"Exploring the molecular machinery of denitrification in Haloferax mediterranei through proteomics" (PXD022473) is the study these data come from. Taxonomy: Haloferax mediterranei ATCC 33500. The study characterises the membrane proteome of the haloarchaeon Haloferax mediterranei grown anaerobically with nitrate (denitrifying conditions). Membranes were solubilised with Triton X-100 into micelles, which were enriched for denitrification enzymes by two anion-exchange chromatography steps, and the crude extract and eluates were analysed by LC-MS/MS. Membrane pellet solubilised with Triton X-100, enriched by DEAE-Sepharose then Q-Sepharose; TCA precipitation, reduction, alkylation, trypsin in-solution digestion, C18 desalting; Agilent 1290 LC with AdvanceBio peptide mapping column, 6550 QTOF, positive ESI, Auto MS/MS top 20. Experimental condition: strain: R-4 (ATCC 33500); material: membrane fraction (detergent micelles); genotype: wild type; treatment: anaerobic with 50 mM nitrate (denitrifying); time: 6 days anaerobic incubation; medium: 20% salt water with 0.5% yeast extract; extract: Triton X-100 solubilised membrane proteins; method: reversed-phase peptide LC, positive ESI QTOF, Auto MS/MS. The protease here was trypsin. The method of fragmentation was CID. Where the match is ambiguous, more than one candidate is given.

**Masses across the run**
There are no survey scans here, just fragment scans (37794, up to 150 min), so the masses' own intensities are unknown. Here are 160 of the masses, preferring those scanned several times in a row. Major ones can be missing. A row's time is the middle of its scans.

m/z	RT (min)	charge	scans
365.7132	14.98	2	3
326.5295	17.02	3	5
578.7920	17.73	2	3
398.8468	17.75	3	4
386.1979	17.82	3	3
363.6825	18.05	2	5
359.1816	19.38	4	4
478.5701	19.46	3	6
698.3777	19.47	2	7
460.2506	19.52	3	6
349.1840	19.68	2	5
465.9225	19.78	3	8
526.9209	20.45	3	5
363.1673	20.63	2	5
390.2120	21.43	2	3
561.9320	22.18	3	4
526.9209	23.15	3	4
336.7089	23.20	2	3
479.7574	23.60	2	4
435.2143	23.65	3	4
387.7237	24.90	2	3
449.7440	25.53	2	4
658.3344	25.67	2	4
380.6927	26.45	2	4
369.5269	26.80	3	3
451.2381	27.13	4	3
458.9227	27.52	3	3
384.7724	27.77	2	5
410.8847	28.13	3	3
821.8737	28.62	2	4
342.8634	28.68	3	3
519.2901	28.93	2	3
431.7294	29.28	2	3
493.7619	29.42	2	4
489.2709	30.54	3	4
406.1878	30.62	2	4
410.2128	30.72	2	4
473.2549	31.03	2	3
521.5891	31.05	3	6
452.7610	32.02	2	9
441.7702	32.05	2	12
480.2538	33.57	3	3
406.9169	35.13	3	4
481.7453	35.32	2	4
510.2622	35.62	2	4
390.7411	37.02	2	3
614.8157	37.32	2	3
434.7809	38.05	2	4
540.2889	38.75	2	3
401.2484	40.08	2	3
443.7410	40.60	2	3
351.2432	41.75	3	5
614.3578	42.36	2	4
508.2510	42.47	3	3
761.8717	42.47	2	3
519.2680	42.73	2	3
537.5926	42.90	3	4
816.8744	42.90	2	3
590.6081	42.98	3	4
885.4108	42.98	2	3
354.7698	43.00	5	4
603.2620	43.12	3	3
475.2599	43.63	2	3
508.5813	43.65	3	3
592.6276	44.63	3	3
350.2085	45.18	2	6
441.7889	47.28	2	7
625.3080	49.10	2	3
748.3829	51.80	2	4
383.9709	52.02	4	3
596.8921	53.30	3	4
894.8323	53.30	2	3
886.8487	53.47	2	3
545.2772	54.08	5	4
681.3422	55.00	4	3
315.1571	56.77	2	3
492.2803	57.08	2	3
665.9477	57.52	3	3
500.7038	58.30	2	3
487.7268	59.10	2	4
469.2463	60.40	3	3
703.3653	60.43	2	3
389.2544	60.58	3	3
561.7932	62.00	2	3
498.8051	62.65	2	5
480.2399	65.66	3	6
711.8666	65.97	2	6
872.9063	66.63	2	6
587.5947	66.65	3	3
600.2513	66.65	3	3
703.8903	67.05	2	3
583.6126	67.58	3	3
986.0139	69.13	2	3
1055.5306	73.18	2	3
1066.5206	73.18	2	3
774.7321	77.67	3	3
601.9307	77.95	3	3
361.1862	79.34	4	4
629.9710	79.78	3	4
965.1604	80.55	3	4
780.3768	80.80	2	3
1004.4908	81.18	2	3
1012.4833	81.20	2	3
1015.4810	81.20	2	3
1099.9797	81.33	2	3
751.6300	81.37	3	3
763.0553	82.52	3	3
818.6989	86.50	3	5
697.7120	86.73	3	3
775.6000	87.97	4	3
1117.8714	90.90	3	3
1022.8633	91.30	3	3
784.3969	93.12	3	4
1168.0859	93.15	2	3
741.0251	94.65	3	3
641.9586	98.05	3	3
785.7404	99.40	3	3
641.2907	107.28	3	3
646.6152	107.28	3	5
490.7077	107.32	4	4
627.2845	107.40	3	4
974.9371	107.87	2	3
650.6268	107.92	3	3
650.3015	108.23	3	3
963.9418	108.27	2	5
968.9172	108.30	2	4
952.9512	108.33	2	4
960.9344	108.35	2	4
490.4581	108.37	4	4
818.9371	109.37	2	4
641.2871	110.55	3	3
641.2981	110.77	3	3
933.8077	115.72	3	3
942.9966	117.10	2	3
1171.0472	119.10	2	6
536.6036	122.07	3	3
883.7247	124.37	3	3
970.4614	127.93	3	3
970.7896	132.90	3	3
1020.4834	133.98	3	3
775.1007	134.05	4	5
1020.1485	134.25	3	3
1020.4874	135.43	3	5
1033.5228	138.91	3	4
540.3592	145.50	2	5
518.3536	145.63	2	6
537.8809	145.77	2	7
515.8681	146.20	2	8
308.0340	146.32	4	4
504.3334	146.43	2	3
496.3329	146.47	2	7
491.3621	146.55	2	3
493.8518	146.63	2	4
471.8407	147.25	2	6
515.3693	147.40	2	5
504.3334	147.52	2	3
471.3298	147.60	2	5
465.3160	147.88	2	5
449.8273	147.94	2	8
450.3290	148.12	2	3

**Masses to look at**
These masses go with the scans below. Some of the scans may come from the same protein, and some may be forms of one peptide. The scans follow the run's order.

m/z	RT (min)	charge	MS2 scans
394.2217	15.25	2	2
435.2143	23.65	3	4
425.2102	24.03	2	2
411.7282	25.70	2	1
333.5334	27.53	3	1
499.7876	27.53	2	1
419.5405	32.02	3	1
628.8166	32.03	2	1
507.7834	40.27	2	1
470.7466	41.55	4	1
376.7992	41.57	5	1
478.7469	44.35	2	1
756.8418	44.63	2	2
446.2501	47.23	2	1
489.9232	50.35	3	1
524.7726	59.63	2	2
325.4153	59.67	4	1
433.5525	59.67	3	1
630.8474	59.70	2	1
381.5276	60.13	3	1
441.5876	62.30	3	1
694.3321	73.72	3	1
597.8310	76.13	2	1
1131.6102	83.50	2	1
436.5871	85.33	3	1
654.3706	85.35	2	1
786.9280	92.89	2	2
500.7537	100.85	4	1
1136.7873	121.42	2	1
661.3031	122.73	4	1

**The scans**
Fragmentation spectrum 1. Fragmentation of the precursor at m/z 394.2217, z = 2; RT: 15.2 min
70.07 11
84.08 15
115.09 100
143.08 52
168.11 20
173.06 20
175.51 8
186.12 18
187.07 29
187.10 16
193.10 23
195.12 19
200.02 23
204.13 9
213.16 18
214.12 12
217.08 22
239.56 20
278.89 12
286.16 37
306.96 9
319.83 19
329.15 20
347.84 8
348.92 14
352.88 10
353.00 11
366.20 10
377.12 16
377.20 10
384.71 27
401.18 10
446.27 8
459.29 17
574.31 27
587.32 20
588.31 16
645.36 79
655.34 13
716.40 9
Potential peptides: {"AAADAALGK": "98%"}
Fragment matches: 84.08 = imm(K-NH3), 115.09 = a2, 143.08 = b2, 186.12 = a3, 187.07 = int AD, 204.13 = y2, 214.12 = b3, 329.15 = b4, 459.29 = y5, 574.31 = y6, 645.36 = y7, 716.40 = y8

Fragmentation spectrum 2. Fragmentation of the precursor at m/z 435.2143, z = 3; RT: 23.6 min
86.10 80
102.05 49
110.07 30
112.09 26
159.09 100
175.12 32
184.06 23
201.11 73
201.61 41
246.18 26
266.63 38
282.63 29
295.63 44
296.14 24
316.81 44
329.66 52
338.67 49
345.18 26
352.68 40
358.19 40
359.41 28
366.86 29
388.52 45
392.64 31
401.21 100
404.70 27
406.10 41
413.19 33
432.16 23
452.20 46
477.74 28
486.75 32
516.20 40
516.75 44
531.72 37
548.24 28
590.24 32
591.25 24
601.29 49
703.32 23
Potential peptides: {"WHHEIAEPER": "90%"}
Fragment matches: 86.10 = imm(L/I), 102.05 = imm(E), 110.07 = imm(H), 112.09 = imm(R-NH3), 159.09 = imm(W), 175.12 = y1, 201.11 = y3++, 295.63 = b4++, 401.21 = y3, 452.20 = b7++, 590.24 = b4, 601.29 = y5

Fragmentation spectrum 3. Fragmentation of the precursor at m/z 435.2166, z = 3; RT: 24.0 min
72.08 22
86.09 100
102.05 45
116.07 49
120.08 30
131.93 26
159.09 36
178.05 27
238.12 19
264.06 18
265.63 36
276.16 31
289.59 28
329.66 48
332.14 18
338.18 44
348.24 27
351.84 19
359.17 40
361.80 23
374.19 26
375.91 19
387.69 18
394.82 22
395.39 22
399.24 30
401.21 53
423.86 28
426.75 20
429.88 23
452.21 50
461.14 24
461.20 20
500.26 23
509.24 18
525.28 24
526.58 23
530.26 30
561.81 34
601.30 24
The same precursor as scan 2 and at about the same time. Shared peaks include scan 2's b7++, y3 and y5.
Potential peptides: {"WHHEIAEPER": "90%"}
Fragment matches: 86.09 = imm(L/I), 102.05 = imm(E), 159.09 = imm(W), 387.69 = b6++, 401.21 = y3, 452.21 = b7++, 461.20 = b3, 530.26 = y4, 601.30 = y5

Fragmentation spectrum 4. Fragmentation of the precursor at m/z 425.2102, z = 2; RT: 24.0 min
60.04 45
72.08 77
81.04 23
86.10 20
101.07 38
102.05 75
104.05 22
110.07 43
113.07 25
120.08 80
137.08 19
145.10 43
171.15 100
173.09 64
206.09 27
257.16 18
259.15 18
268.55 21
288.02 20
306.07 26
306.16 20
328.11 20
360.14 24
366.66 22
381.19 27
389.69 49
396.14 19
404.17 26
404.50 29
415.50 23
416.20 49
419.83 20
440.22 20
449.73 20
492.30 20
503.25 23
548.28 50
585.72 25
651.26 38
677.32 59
Potential peptides: {"ATEEFPR": "85%"}
Fragment matches: 102.05 = imm(E), 120.08 = imm(F), 145.10 = a2, 173.09 = b2, 360.14 = int TEE, 389.69 = y6++, 416.20 = precursor-H2O++, 548.28 = y4, 677.32 = y5

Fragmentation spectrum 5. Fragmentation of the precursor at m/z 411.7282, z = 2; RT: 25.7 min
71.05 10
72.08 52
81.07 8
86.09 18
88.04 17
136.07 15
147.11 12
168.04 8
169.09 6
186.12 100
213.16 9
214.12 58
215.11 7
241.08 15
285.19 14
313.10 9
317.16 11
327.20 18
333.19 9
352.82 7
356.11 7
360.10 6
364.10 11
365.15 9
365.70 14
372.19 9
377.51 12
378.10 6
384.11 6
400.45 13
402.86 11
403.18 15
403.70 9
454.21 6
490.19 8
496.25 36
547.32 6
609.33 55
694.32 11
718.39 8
Potential peptides: {"NVLYTGR": "85%"}
Fragment matches: 72.08 = imm(V), 86.09 = imm(L/I), 136.07 = imm(Y), 186.12 = a2, 214.12 = b2, 327.20 = b3, 333.19 = y3, 496.25 = y4, 609.33 = y5

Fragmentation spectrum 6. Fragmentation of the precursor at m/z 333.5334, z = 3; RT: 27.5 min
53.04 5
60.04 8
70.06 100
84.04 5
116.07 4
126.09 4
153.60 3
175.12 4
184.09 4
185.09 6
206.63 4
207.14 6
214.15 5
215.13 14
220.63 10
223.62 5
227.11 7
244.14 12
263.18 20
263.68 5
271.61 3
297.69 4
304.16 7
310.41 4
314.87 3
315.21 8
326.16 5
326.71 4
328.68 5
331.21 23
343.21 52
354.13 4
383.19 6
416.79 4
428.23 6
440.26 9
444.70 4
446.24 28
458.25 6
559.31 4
Potential peptides: {"SRVPIDGVR": "90%"}
Fragment matches: 70.06 = imm(P), 175.12 = y1, 220.63 = b4++, 223.62 = y4++, 227.11 = b2-NH3, 244.14 = b2, 315.21 = a3, 331.21 = y3, 343.21 = b3, 383.19 = int PIDG, 428.23 = y4-H2O, 440.26 = b4, 446.24 = y4, 559.31 = y5

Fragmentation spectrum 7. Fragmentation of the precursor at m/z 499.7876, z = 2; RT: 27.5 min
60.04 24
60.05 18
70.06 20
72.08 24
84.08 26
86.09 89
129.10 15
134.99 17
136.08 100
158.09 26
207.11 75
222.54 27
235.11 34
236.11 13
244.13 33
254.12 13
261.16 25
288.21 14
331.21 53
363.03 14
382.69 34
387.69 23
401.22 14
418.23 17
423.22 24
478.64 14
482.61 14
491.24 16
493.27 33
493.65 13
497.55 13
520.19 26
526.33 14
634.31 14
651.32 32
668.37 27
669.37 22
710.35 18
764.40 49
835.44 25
Potential peptides: {"SRVPIDGVR": "60%"}
Fragment matches: 60.04 = a1, 70.06 = imm(P), 72.08 = imm(V), 86.09 = imm(L/I), 158.09 = y1-NH3, 331.21 = y3, 668.37 = b6

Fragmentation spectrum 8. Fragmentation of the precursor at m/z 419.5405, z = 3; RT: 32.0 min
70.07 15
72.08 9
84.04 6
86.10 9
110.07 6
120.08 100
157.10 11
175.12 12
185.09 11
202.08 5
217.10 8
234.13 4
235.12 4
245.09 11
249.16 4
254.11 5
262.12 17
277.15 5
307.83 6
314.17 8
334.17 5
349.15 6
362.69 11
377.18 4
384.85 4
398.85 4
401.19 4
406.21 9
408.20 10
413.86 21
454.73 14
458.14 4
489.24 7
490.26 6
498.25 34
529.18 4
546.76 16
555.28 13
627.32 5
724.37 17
Potential peptides: {"FNSPSPHLSDR": "99%"}
Fragment matches: 70.07 = imm(P), 86.10 = imm(L/I), 110.07 = imm(H), 120.08 = imm(F), 157.10 = int SP-CO, 175.12 = y1, 185.09 = int SP, 202.08 = int NS, 234.13 = a2, 235.12 = int PH, 245.09 = b2-NH3, 262.12 = b2, 314.17 = y5++, 349.15 = b3, 362.69 = y6++, 377.18 = y3, 406.21 = y7++, 413.86 = precursor-NH3+++, 454.73 = y8++, 489.24 = y9-H2O++, 490.26 = y4, 498.25 = y9++, 546.76 = y10-NH3++, 555.28 = y10++, 627.32 = y5, 724.37 = y6

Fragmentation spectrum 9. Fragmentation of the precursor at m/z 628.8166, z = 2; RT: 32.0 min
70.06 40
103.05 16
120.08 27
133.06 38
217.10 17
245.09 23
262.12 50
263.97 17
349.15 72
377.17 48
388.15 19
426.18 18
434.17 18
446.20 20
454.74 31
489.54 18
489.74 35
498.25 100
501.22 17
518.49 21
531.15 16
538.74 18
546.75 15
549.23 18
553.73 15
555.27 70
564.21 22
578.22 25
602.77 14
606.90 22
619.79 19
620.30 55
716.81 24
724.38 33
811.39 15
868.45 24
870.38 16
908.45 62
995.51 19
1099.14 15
The same neutral mass as scan 8, at another charge and at about the same time. Recurring here: that scan's b2, b3, y3, y6, y8++, y9++ and y10++.
Potential peptides: {"FNSPSPHLSDR": "90%"}
Fragment matches: 70.06 = imm(P), 120.08 = imm(F), 245.09 = b2-NH3, 262.12 = b2, 349.15 = b3, 377.17 = y3, 446.20 = b4, 454.74 = y8++, 489.74 = y9-NH3++, 498.25 = y9++, 546.75 = y10-NH3++, 555.27 = y10++, 619.79 = precursor-H2O++, 620.30 = precursor-NH3++, 724.38 = y6, 811.39 = y7, 908.45 = y8, 995.51 = y9

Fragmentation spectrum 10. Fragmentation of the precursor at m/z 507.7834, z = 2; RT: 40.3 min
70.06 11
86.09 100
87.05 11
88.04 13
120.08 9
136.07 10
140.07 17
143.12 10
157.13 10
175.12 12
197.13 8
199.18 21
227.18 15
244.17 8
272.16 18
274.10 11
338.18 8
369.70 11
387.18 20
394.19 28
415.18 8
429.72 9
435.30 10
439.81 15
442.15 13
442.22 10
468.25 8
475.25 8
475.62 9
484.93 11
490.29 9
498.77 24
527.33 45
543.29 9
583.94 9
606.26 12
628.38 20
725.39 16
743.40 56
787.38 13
Potential peptides: {"TGLDTPVVGR": "90%"}
Fragment matches: 70.06 = imm(P), 86.09 = imm(L/I), 88.04 = imm(D), 175.12 = y1, 197.13 = int PV, 244.17 = a3, 272.16 = b3, 387.18 = b4, 498.77 = precursor-H2O++, 527.33 = y5, 628.38 = y6, 725.39 = y7-H2O, 743.40 = y7

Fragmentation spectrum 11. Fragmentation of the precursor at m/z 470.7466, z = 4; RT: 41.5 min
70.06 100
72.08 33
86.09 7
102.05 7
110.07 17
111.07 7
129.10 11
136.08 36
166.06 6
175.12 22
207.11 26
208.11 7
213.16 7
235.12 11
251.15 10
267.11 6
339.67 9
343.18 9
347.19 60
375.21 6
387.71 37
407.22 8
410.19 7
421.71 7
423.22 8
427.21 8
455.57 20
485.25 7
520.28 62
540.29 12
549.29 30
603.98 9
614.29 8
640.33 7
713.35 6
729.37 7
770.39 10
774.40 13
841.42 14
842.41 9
Potential peptides: {"AYLHEVGAPPAPHLHDR": "99%"}
Fragment matches: 70.06 = imm(P), 72.08 = imm(V), 86.09 = imm(L/I), 110.07 = imm(H), 136.08 = imm(Y), 175.12 = y1, 207.11 = a2, 235.12 = int PH, 251.15 = int LH, 347.19 = y9+++, 387.71 = y6++, 410.19 = y3-NH3, 423.22 = y7++, 427.21 = y3, 485.25 = b4, 520.28 = y9++, 540.29 = y4, 549.29 = y15+++, 614.29 = b5, 713.35 = b6, 770.39 = b7, 774.40 = y6, 841.42 = b8

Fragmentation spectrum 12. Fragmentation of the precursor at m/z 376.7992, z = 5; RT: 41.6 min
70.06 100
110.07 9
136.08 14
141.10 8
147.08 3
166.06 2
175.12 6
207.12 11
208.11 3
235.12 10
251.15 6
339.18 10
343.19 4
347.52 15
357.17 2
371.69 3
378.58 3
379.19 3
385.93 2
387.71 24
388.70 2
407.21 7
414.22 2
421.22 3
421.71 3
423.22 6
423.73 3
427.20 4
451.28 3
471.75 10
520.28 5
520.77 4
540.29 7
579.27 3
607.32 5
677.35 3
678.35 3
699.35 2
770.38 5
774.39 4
The same neutral mass as scan 11, at another charge and at about the same time. Recurring here: that scan's b7, y1, y3, y4, y6, y6++, y7++ and y9++.
Potential peptides: {"AYLHEVGAPPAPHLHDR": "99%"}
Fragment matches: 70.06 = imm(P), 110.07 = imm(H), 136.08 = imm(Y), 175.12 = y1, 207.12 = a2, 235.12 = int PH, 339.18 = y5++, 379.19 = y6-NH3++, 387.71 = y6++, 414.22 = y7-H2O++, 421.22 = b8++, 423.22 = y7++, 427.20 = y3, 471.75 = y8++, 520.28 = y9++, 540.29 = y4, 677.35 = y5, 770.38 = b7, 774.39 = y6

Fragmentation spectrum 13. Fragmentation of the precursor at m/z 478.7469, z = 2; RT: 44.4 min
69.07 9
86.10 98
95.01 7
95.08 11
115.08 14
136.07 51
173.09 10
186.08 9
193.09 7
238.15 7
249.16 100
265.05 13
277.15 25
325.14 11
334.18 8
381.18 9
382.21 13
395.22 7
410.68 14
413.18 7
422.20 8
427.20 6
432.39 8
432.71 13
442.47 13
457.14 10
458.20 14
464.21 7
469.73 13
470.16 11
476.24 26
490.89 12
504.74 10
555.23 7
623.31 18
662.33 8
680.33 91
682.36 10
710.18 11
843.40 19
Potential peptides: {"LYGFTEAR": "95%"}
Fragment matches: 86.10 = imm(L/I), 136.07 = imm(Y), 249.16 = a2, 277.15 = b2, 334.18 = b3, 422.20 = y7++, 476.24 = y4, 623.31 = y5, 662.33 = y6-H2O, 680.33 = y6, 843.40 = y7

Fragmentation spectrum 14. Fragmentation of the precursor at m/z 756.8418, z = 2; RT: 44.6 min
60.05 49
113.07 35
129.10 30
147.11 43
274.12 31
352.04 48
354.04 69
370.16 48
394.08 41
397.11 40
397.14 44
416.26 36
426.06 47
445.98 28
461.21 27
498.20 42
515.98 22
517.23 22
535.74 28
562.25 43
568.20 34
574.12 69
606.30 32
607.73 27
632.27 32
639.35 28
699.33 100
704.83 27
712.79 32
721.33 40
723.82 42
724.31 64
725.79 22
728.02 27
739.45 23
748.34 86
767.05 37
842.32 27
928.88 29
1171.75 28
Potential peptides: not identified

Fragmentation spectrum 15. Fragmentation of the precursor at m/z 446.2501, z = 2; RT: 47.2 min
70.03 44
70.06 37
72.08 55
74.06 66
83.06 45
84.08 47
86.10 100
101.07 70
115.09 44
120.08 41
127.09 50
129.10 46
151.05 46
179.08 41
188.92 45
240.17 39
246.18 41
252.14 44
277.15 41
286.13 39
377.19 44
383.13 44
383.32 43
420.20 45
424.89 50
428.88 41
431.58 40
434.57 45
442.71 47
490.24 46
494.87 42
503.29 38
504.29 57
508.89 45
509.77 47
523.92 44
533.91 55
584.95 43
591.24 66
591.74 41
Potential peptides: not identified

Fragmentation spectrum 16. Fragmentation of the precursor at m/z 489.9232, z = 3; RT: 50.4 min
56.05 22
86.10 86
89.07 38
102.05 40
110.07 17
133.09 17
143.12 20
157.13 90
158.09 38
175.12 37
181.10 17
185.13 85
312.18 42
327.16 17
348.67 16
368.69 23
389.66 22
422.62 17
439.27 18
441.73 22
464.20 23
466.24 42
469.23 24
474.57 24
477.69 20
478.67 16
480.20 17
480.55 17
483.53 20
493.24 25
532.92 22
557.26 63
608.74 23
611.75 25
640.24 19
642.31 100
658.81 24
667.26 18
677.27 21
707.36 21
Potential peptides: {"ALGLESDEEIVHR": "90%"}
Fragment matches: 86.10 = imm(L/I), 110.07 = imm(H), 157.13 = a2, 158.09 = y1-NH3, 175.12 = y1, 185.13 = b2, 312.18 = y2, 466.24 = y12+++, 557.26 = y9++, 642.31 = y11++

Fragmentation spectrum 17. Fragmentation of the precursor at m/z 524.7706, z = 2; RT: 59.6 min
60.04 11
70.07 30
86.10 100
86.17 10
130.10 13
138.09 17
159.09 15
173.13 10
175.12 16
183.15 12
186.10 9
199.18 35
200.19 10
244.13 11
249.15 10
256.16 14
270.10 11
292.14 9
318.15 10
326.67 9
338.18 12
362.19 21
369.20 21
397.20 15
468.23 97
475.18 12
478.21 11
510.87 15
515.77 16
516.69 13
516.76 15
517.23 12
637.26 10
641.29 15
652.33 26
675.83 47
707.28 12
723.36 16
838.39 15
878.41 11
Potential peptides: {"LPDAPWHGR": "99%"}
Fragment matches: 70.07 = imm(P), 86.10 = imm(L/I), 159.09 = imm(W), 175.12 = y1, 183.15 = a2, 318.15 = y5-NH3++, 326.67 = y5++, 362.19 = y6++, 369.20 = y3, 397.20 = b4, 468.23 = y8++, 515.77 = precursor-H2O++, 652.33 = y5, 723.36 = y6, 838.39 = y7

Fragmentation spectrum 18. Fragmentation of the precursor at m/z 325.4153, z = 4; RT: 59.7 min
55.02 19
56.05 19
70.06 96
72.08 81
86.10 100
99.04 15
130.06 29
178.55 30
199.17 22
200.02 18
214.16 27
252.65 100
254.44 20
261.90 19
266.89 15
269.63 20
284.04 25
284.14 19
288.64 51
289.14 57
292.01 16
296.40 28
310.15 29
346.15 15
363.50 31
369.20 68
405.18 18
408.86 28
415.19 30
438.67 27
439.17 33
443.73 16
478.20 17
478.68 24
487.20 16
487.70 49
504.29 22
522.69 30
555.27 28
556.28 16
Potential peptides: no confident match

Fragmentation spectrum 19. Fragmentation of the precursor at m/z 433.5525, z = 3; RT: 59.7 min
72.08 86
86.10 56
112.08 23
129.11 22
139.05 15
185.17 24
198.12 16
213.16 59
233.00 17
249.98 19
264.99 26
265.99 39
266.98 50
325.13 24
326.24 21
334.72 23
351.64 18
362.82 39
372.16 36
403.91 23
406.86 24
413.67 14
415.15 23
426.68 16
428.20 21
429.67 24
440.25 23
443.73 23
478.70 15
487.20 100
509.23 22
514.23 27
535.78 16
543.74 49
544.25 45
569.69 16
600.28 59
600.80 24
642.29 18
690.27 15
Potential peptides: no reliable match

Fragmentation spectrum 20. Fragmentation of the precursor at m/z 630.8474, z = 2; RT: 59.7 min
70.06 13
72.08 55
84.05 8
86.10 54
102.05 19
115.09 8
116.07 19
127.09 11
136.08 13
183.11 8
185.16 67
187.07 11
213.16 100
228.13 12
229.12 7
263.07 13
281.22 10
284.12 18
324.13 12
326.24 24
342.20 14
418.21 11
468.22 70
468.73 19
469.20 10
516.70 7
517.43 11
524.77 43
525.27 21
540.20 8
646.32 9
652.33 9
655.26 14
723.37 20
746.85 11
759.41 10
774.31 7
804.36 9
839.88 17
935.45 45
Compared with scan 17, the neutral mass is about 212.15 Da heavier. The peaks in common include that scan's y5, y6 and y8++.
Potential peptides: {"VILPDAPWHGR": "90%"}
Fragment matches: 70.06 = imm(P), 72.08 = imm(V), 86.10 = imm(L/I), 185.16 = a2, 187.07 = int DA, 213.16 = b2, 326.24 = b3, 468.22 = y8++, 524.77 = y9++, 652.33 = y5, 723.37 = y6, 935.45 = y8

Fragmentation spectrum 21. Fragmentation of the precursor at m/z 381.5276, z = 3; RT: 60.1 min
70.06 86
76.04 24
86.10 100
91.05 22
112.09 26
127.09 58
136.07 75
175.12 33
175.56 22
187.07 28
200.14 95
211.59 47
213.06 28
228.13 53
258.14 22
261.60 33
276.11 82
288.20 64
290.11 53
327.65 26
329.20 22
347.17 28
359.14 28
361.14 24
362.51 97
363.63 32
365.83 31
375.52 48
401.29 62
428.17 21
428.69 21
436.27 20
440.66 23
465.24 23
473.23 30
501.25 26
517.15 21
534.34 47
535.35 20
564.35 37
Potential peptides: {"GPGTVEYLLR + a potassium ion in place of a proton (+37.956 Da) (site open)": "40%"}
Fragment matches: 70.06 = imm(P), 86.10 = imm(L/I), 127.09 = a2, 136.07 = imm(Y), 175.12 = y1, 288.20 = y2, 375.52 = precursor-H2O+++, 401.29 = y3, 564.35 = y4

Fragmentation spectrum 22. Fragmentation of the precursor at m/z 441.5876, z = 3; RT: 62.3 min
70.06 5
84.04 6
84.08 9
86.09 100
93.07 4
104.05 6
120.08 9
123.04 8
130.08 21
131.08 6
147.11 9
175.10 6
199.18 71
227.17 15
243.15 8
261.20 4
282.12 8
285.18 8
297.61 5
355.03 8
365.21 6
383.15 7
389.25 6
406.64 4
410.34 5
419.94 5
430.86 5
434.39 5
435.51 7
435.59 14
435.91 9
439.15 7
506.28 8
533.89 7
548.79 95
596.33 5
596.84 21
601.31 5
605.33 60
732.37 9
Potential peptides: {"LLTTRPFEAFK": "85%"}
Fragment matches: 70.06 = imm(P), 84.08 = imm(K-NH3), 86.09 = imm(L/I), 120.08 = imm(F), 130.08 = y1-NH3, 199.18 = a2, 227.17 = b2, 365.21 = y3, 435.59 = precursor-H2O+++, 435.91 = precursor-NH3+++, 506.28 = b9-H2O++, 548.79 = y9++, 596.33 = y10-H2O++, 605.33 = y10++

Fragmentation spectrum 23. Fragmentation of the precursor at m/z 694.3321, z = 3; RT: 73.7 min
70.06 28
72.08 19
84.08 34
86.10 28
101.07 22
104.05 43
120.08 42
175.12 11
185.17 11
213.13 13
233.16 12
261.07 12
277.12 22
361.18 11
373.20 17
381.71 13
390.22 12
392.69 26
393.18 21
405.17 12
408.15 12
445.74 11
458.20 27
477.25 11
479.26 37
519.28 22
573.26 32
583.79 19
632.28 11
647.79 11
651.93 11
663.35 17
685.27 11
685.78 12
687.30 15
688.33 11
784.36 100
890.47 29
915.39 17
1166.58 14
Potential peptides: {"EHLVPSVQFEMPNPDDAR": "98%"}
Fragment matches: 70.06 = imm(P), 72.08 = imm(V), 86.10 = imm(L/I), 101.07 = imm(Q), 104.05 = imm(M), 120.08 = imm(F), 175.12 = y1, 277.12 = int FE, 361.18 = y3, 381.71 = b7++, 392.69 = y7++, 408.15 = int FEM, 445.74 = b8++, 458.20 = y8++, 479.26 = b4, 519.28 = b9++, 573.26 = y5, 583.79 = b10++, 663.35 = b6, 687.30 = y6, 688.33 = precursor-H2O+++, 784.36 = y7, 890.47 = b8, 915.39 = y8, 1166.58 = b10

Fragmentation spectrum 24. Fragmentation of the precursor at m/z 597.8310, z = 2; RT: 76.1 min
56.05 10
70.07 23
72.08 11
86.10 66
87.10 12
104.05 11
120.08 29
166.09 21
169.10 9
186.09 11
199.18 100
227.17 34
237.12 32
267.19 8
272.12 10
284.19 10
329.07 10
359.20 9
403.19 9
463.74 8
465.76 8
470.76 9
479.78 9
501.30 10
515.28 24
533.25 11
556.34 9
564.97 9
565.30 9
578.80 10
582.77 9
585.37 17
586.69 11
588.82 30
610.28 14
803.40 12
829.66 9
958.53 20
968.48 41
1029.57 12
Potential peptides: {"LLTTRPFEAF": "55%"}
Fragment matches: 70.07 = imm(P), 86.10 = imm(L/I), 120.08 = imm(F), 166.09 = y1, 199.18 = a2, 227.17 = b2, 237.12 = y2, 284.19 = b5-H2O++, 359.20 = int TTR, 470.76 = b8-H2O++, 479.78 = b8++, 515.28 = b9++, 585.37 = b5, 588.82 = precursor-H2O++, 610.28 = y5, 958.53 = b8, 968.48 = y8, 1029.57 = b9

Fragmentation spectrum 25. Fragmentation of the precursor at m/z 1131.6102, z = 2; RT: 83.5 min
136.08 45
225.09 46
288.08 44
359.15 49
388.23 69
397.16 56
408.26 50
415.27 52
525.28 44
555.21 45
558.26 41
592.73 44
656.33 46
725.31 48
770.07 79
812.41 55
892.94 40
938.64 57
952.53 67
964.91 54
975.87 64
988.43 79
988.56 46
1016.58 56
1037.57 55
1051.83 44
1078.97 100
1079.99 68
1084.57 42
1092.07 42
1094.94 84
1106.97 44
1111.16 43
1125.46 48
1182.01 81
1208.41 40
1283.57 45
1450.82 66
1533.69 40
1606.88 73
Potential peptides: {"TEGAPTVGVGGVSLGGITALHVGGR": "90%"}
Fragment matches: 359.15 = b4, 388.23 = y4, 525.28 = y5, 656.33 = b7, 812.41 = b9, 952.53 = y21++, 1016.58 = y23++, 1037.57 = y11, 1450.82 = y16, 1606.88 = y18

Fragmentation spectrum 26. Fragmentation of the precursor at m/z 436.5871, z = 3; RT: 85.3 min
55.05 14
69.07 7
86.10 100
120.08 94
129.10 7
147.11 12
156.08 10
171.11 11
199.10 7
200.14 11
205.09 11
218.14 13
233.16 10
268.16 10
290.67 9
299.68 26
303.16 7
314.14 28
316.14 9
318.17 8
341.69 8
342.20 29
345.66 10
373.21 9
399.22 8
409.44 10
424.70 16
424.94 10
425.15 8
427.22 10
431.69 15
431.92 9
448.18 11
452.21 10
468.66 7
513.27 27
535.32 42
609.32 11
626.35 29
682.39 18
Potential peptides: {"AKPTDIFGFLAK": "90%"}
Fragment matches: 86.10 = imm(L/I), 120.08 = imm(F), 129.10 = y1-H2O, 147.11 = y1, 200.14 = b2, 205.09 = int FG, 218.14 = y2, 268.16 = y5++, 341.69 = y6++, 513.27 = b5, 535.32 = y5, 609.32 = b6-NH3, 626.35 = b6, 682.39 = y6

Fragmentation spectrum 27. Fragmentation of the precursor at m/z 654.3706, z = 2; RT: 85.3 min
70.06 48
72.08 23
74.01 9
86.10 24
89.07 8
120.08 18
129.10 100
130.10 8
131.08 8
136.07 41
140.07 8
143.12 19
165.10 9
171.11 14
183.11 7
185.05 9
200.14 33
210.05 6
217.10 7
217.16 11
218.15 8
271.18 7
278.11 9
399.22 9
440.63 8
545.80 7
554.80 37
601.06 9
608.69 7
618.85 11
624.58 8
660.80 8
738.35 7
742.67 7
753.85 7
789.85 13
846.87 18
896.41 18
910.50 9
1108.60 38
Potential peptides: {"AKPTDIFGFLAK": "90%"}
Fragment matches: 70.06 = imm(P), 86.10 = imm(L/I), 129.10 = y1-H2O, 183.11 = b2-NH3, 200.14 = b2, 218.15 = y2, 545.80 = b10++, 554.80 = y10++, 618.85 = y11++, 910.50 = y8, 1108.60 = y10

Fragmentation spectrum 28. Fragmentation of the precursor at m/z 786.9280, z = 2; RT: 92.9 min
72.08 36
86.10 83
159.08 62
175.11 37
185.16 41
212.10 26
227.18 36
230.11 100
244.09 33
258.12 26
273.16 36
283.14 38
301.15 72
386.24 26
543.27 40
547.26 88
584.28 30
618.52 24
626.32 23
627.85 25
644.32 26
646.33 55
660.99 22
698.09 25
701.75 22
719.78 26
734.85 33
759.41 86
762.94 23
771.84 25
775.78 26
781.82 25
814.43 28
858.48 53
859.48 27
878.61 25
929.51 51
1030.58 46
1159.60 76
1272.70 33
Potential peptides: {"SAAALETAVLVDWAR": "99%"}
Fragment matches: 72.08 = imm(V), 86.10 = imm(L/I), 159.08 = b2, 212.10 = b3-H2O, 230.11 = b3, 258.12 = int WA, 273.16 = a4, 283.14 = b4-H2O, 301.15 = b4, 543.27 = b6, 547.26 = y4, 626.32 = b7-H2O, 627.85 = y11-H2O++, 644.32 = b7, 646.33 = y5, 759.41 = y6, 814.43 = b9, 858.48 = y7, 929.51 = y8, 1030.58 = y9, 1159.60 = y10, 1272.70 = y11

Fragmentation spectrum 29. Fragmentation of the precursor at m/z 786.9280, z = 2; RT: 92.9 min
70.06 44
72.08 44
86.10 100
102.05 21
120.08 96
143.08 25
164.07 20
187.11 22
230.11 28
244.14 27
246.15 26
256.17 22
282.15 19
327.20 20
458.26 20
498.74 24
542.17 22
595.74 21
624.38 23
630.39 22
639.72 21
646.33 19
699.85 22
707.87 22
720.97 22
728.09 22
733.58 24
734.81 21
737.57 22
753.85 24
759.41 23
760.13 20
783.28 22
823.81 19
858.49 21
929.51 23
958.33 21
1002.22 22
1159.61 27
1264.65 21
Same precursor as scan 28 and at about the same time. The peaks in common include that scan's b3, y5, y6, y7, y8 and y10.
Potential peptides: {"SAAALETAVLVDWAR": "99%"}
Fragment matches: 72.08 = imm(V), 86.10 = imm(L/I), 102.05 = imm(E), 230.11 = b3, 246.15 = y2, 256.17 = int AAL, 327.20 = int AAAL, 646.33 = y5, 707.87 = y13++, 759.41 = y6, 858.49 = y7, 929.51 = y8, 1159.61 = y10

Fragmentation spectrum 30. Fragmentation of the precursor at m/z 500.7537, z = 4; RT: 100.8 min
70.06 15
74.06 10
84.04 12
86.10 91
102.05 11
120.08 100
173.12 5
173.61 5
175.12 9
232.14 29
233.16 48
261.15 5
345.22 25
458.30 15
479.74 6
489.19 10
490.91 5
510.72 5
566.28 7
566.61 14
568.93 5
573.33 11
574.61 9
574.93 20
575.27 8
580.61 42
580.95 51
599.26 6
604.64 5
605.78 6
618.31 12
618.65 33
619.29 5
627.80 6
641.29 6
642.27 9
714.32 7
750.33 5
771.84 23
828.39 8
Potential peptides: {"NPRENTSGDNTAGIDLGIR": "60%"}
Fragment matches: 70.06 = imm(P), 74.06 = imm(T), 84.04 = imm(E-H2O), 86.10 = imm(L/I), 102.05 = imm(E), 173.12 = y3++, 175.12 = y1, 345.22 = y3, 458.30 = y4, 573.33 = y5, 714.32 = b14++, 771.84 = b15++, 828.39 = b16++

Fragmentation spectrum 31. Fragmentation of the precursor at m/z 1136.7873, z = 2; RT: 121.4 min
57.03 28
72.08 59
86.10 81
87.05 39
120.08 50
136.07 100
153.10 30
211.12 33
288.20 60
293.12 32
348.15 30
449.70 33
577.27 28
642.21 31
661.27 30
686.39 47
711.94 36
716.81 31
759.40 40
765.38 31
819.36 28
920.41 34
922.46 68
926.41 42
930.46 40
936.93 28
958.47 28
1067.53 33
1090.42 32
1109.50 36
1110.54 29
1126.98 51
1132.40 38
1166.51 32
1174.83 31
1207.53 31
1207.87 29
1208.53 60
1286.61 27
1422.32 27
Potential peptides: unknown

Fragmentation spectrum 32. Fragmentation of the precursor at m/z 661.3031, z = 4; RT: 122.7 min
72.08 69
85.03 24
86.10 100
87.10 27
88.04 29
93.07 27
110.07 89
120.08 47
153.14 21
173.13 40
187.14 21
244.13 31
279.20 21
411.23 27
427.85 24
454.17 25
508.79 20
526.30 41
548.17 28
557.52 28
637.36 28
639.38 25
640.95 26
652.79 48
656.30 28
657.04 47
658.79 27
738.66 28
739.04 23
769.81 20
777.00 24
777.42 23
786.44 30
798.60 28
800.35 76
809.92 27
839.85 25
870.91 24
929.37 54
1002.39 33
Potential peptides: not identified

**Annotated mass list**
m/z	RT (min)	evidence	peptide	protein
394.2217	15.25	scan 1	AAADAALGK	Abhydrolase domain-containing 18 (I3R5H1)
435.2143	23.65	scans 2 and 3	WHHEIAEPER	Abhydrolase domain-containing 18 (I3R5H1)
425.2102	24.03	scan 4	ATEEFPR	Abhydrolase domain-containing 18 (I3R5H1)
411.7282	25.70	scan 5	NVLYTGR	DUF373 family protein (I3R1B7)
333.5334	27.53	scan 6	SRVPIDGVR	DUF373 family protein (I3R1B7)
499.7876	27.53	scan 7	SRVPIDGVR (uncertain)	DUF373 family protein (I3R1B7), if the peptide is right
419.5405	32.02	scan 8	FNSPSPHLSDR	Abhydrolase domain-containing 18 (I3R5H1)
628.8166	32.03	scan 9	FNSPSPHLSDR	Abhydrolase domain-containing 18 (I3R5H1)
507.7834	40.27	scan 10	TGLDTPVVGR	DUF373 family protein (I3R1B7)
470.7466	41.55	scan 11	AYLHEVGAPPAPHLHDR	Abhydrolase domain-containing 18 (I3R5H1)
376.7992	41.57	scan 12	AYLHEVGAPPAPHLHDR	Abhydrolase domain-containing 18 (I3R5H1)
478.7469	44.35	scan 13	LYGFTEAR	Abhydrolase domain-containing 18 (I3R5H1)
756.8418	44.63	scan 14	unassigned	-
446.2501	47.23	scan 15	unassigned	-
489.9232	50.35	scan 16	ALGLESDEEIVHR	rpoB''
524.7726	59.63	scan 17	LPDAPWHGR	Abhydrolase domain-containing 18 (I3R5H1)
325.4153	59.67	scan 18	unassigned	-
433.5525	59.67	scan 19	unassigned	-
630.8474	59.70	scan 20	VILPDAPWHGR	Abhydrolase domain-containing 18 (I3R5H1)
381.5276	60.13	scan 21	GPGTVEYLLR + a potassium ion in place of a proton (+37.956 Da) (site open) (only a guess)	Abhydrolase domain-containing 18 (I3R5H1), if the peptide is right
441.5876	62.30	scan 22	LLTTRPFEAFK	Abhydrolase domain-containing 18 (I3R5H1)
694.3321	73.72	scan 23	EHLVPSVQFEMPNPDDAR	Abhydrolase domain-containing 18 (I3R5H1)
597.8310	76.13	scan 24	LLTTRPFEAF (uncertain)	Abhydrolase domain-containing 18 (I3R5H1), if the peptide is right
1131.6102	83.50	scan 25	TEGAPTVGVGGVSLGGITALHVGGR	Abhydrolase domain-containing 18 (I3R5H1)
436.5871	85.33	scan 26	AKPTDIFGFLAK	Abhydrolase domain-containing 18 (I3R5H1)
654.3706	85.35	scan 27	AKPTDIFGFLAK	Abhydrolase domain-containing 18 (I3R5H1)
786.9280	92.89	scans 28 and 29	SAAALETAVLVDWAR	Abhydrolase domain-containing 18 (I3R5H1)
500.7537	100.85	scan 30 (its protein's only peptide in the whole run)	NPRENTSGDNTAGIDLGIR (uncertain)	IS1341-type transposase (I3RAW0), if the peptide is right (rests on one peptide)
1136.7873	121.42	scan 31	unassigned	-
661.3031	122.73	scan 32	unassigned	-

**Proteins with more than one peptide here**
- Scans 1, 2, 3, 4, 8, 9, 11, 12, 13, 17, 20, 22, 23, 25, 26, 27, 28 and 29: 13 peptides of Abhydrolase domain-containing 18 (HFX_1776, I3R5H1). These scans cover residues 27-37, 52-60, 64-80, 132-161, 164-188, 207-217, 268-278 and 303-342 of its 484 residues. Scans 21 and 24 may belong here too.
- Scans 5, 6 and 10: 3 peptides of DUF373 family protein (HFX_0288, I3R1B7). These scans cover residues 17-26, 123-131 and 220-226 of its 377 residues. Scan 7 may belong here too.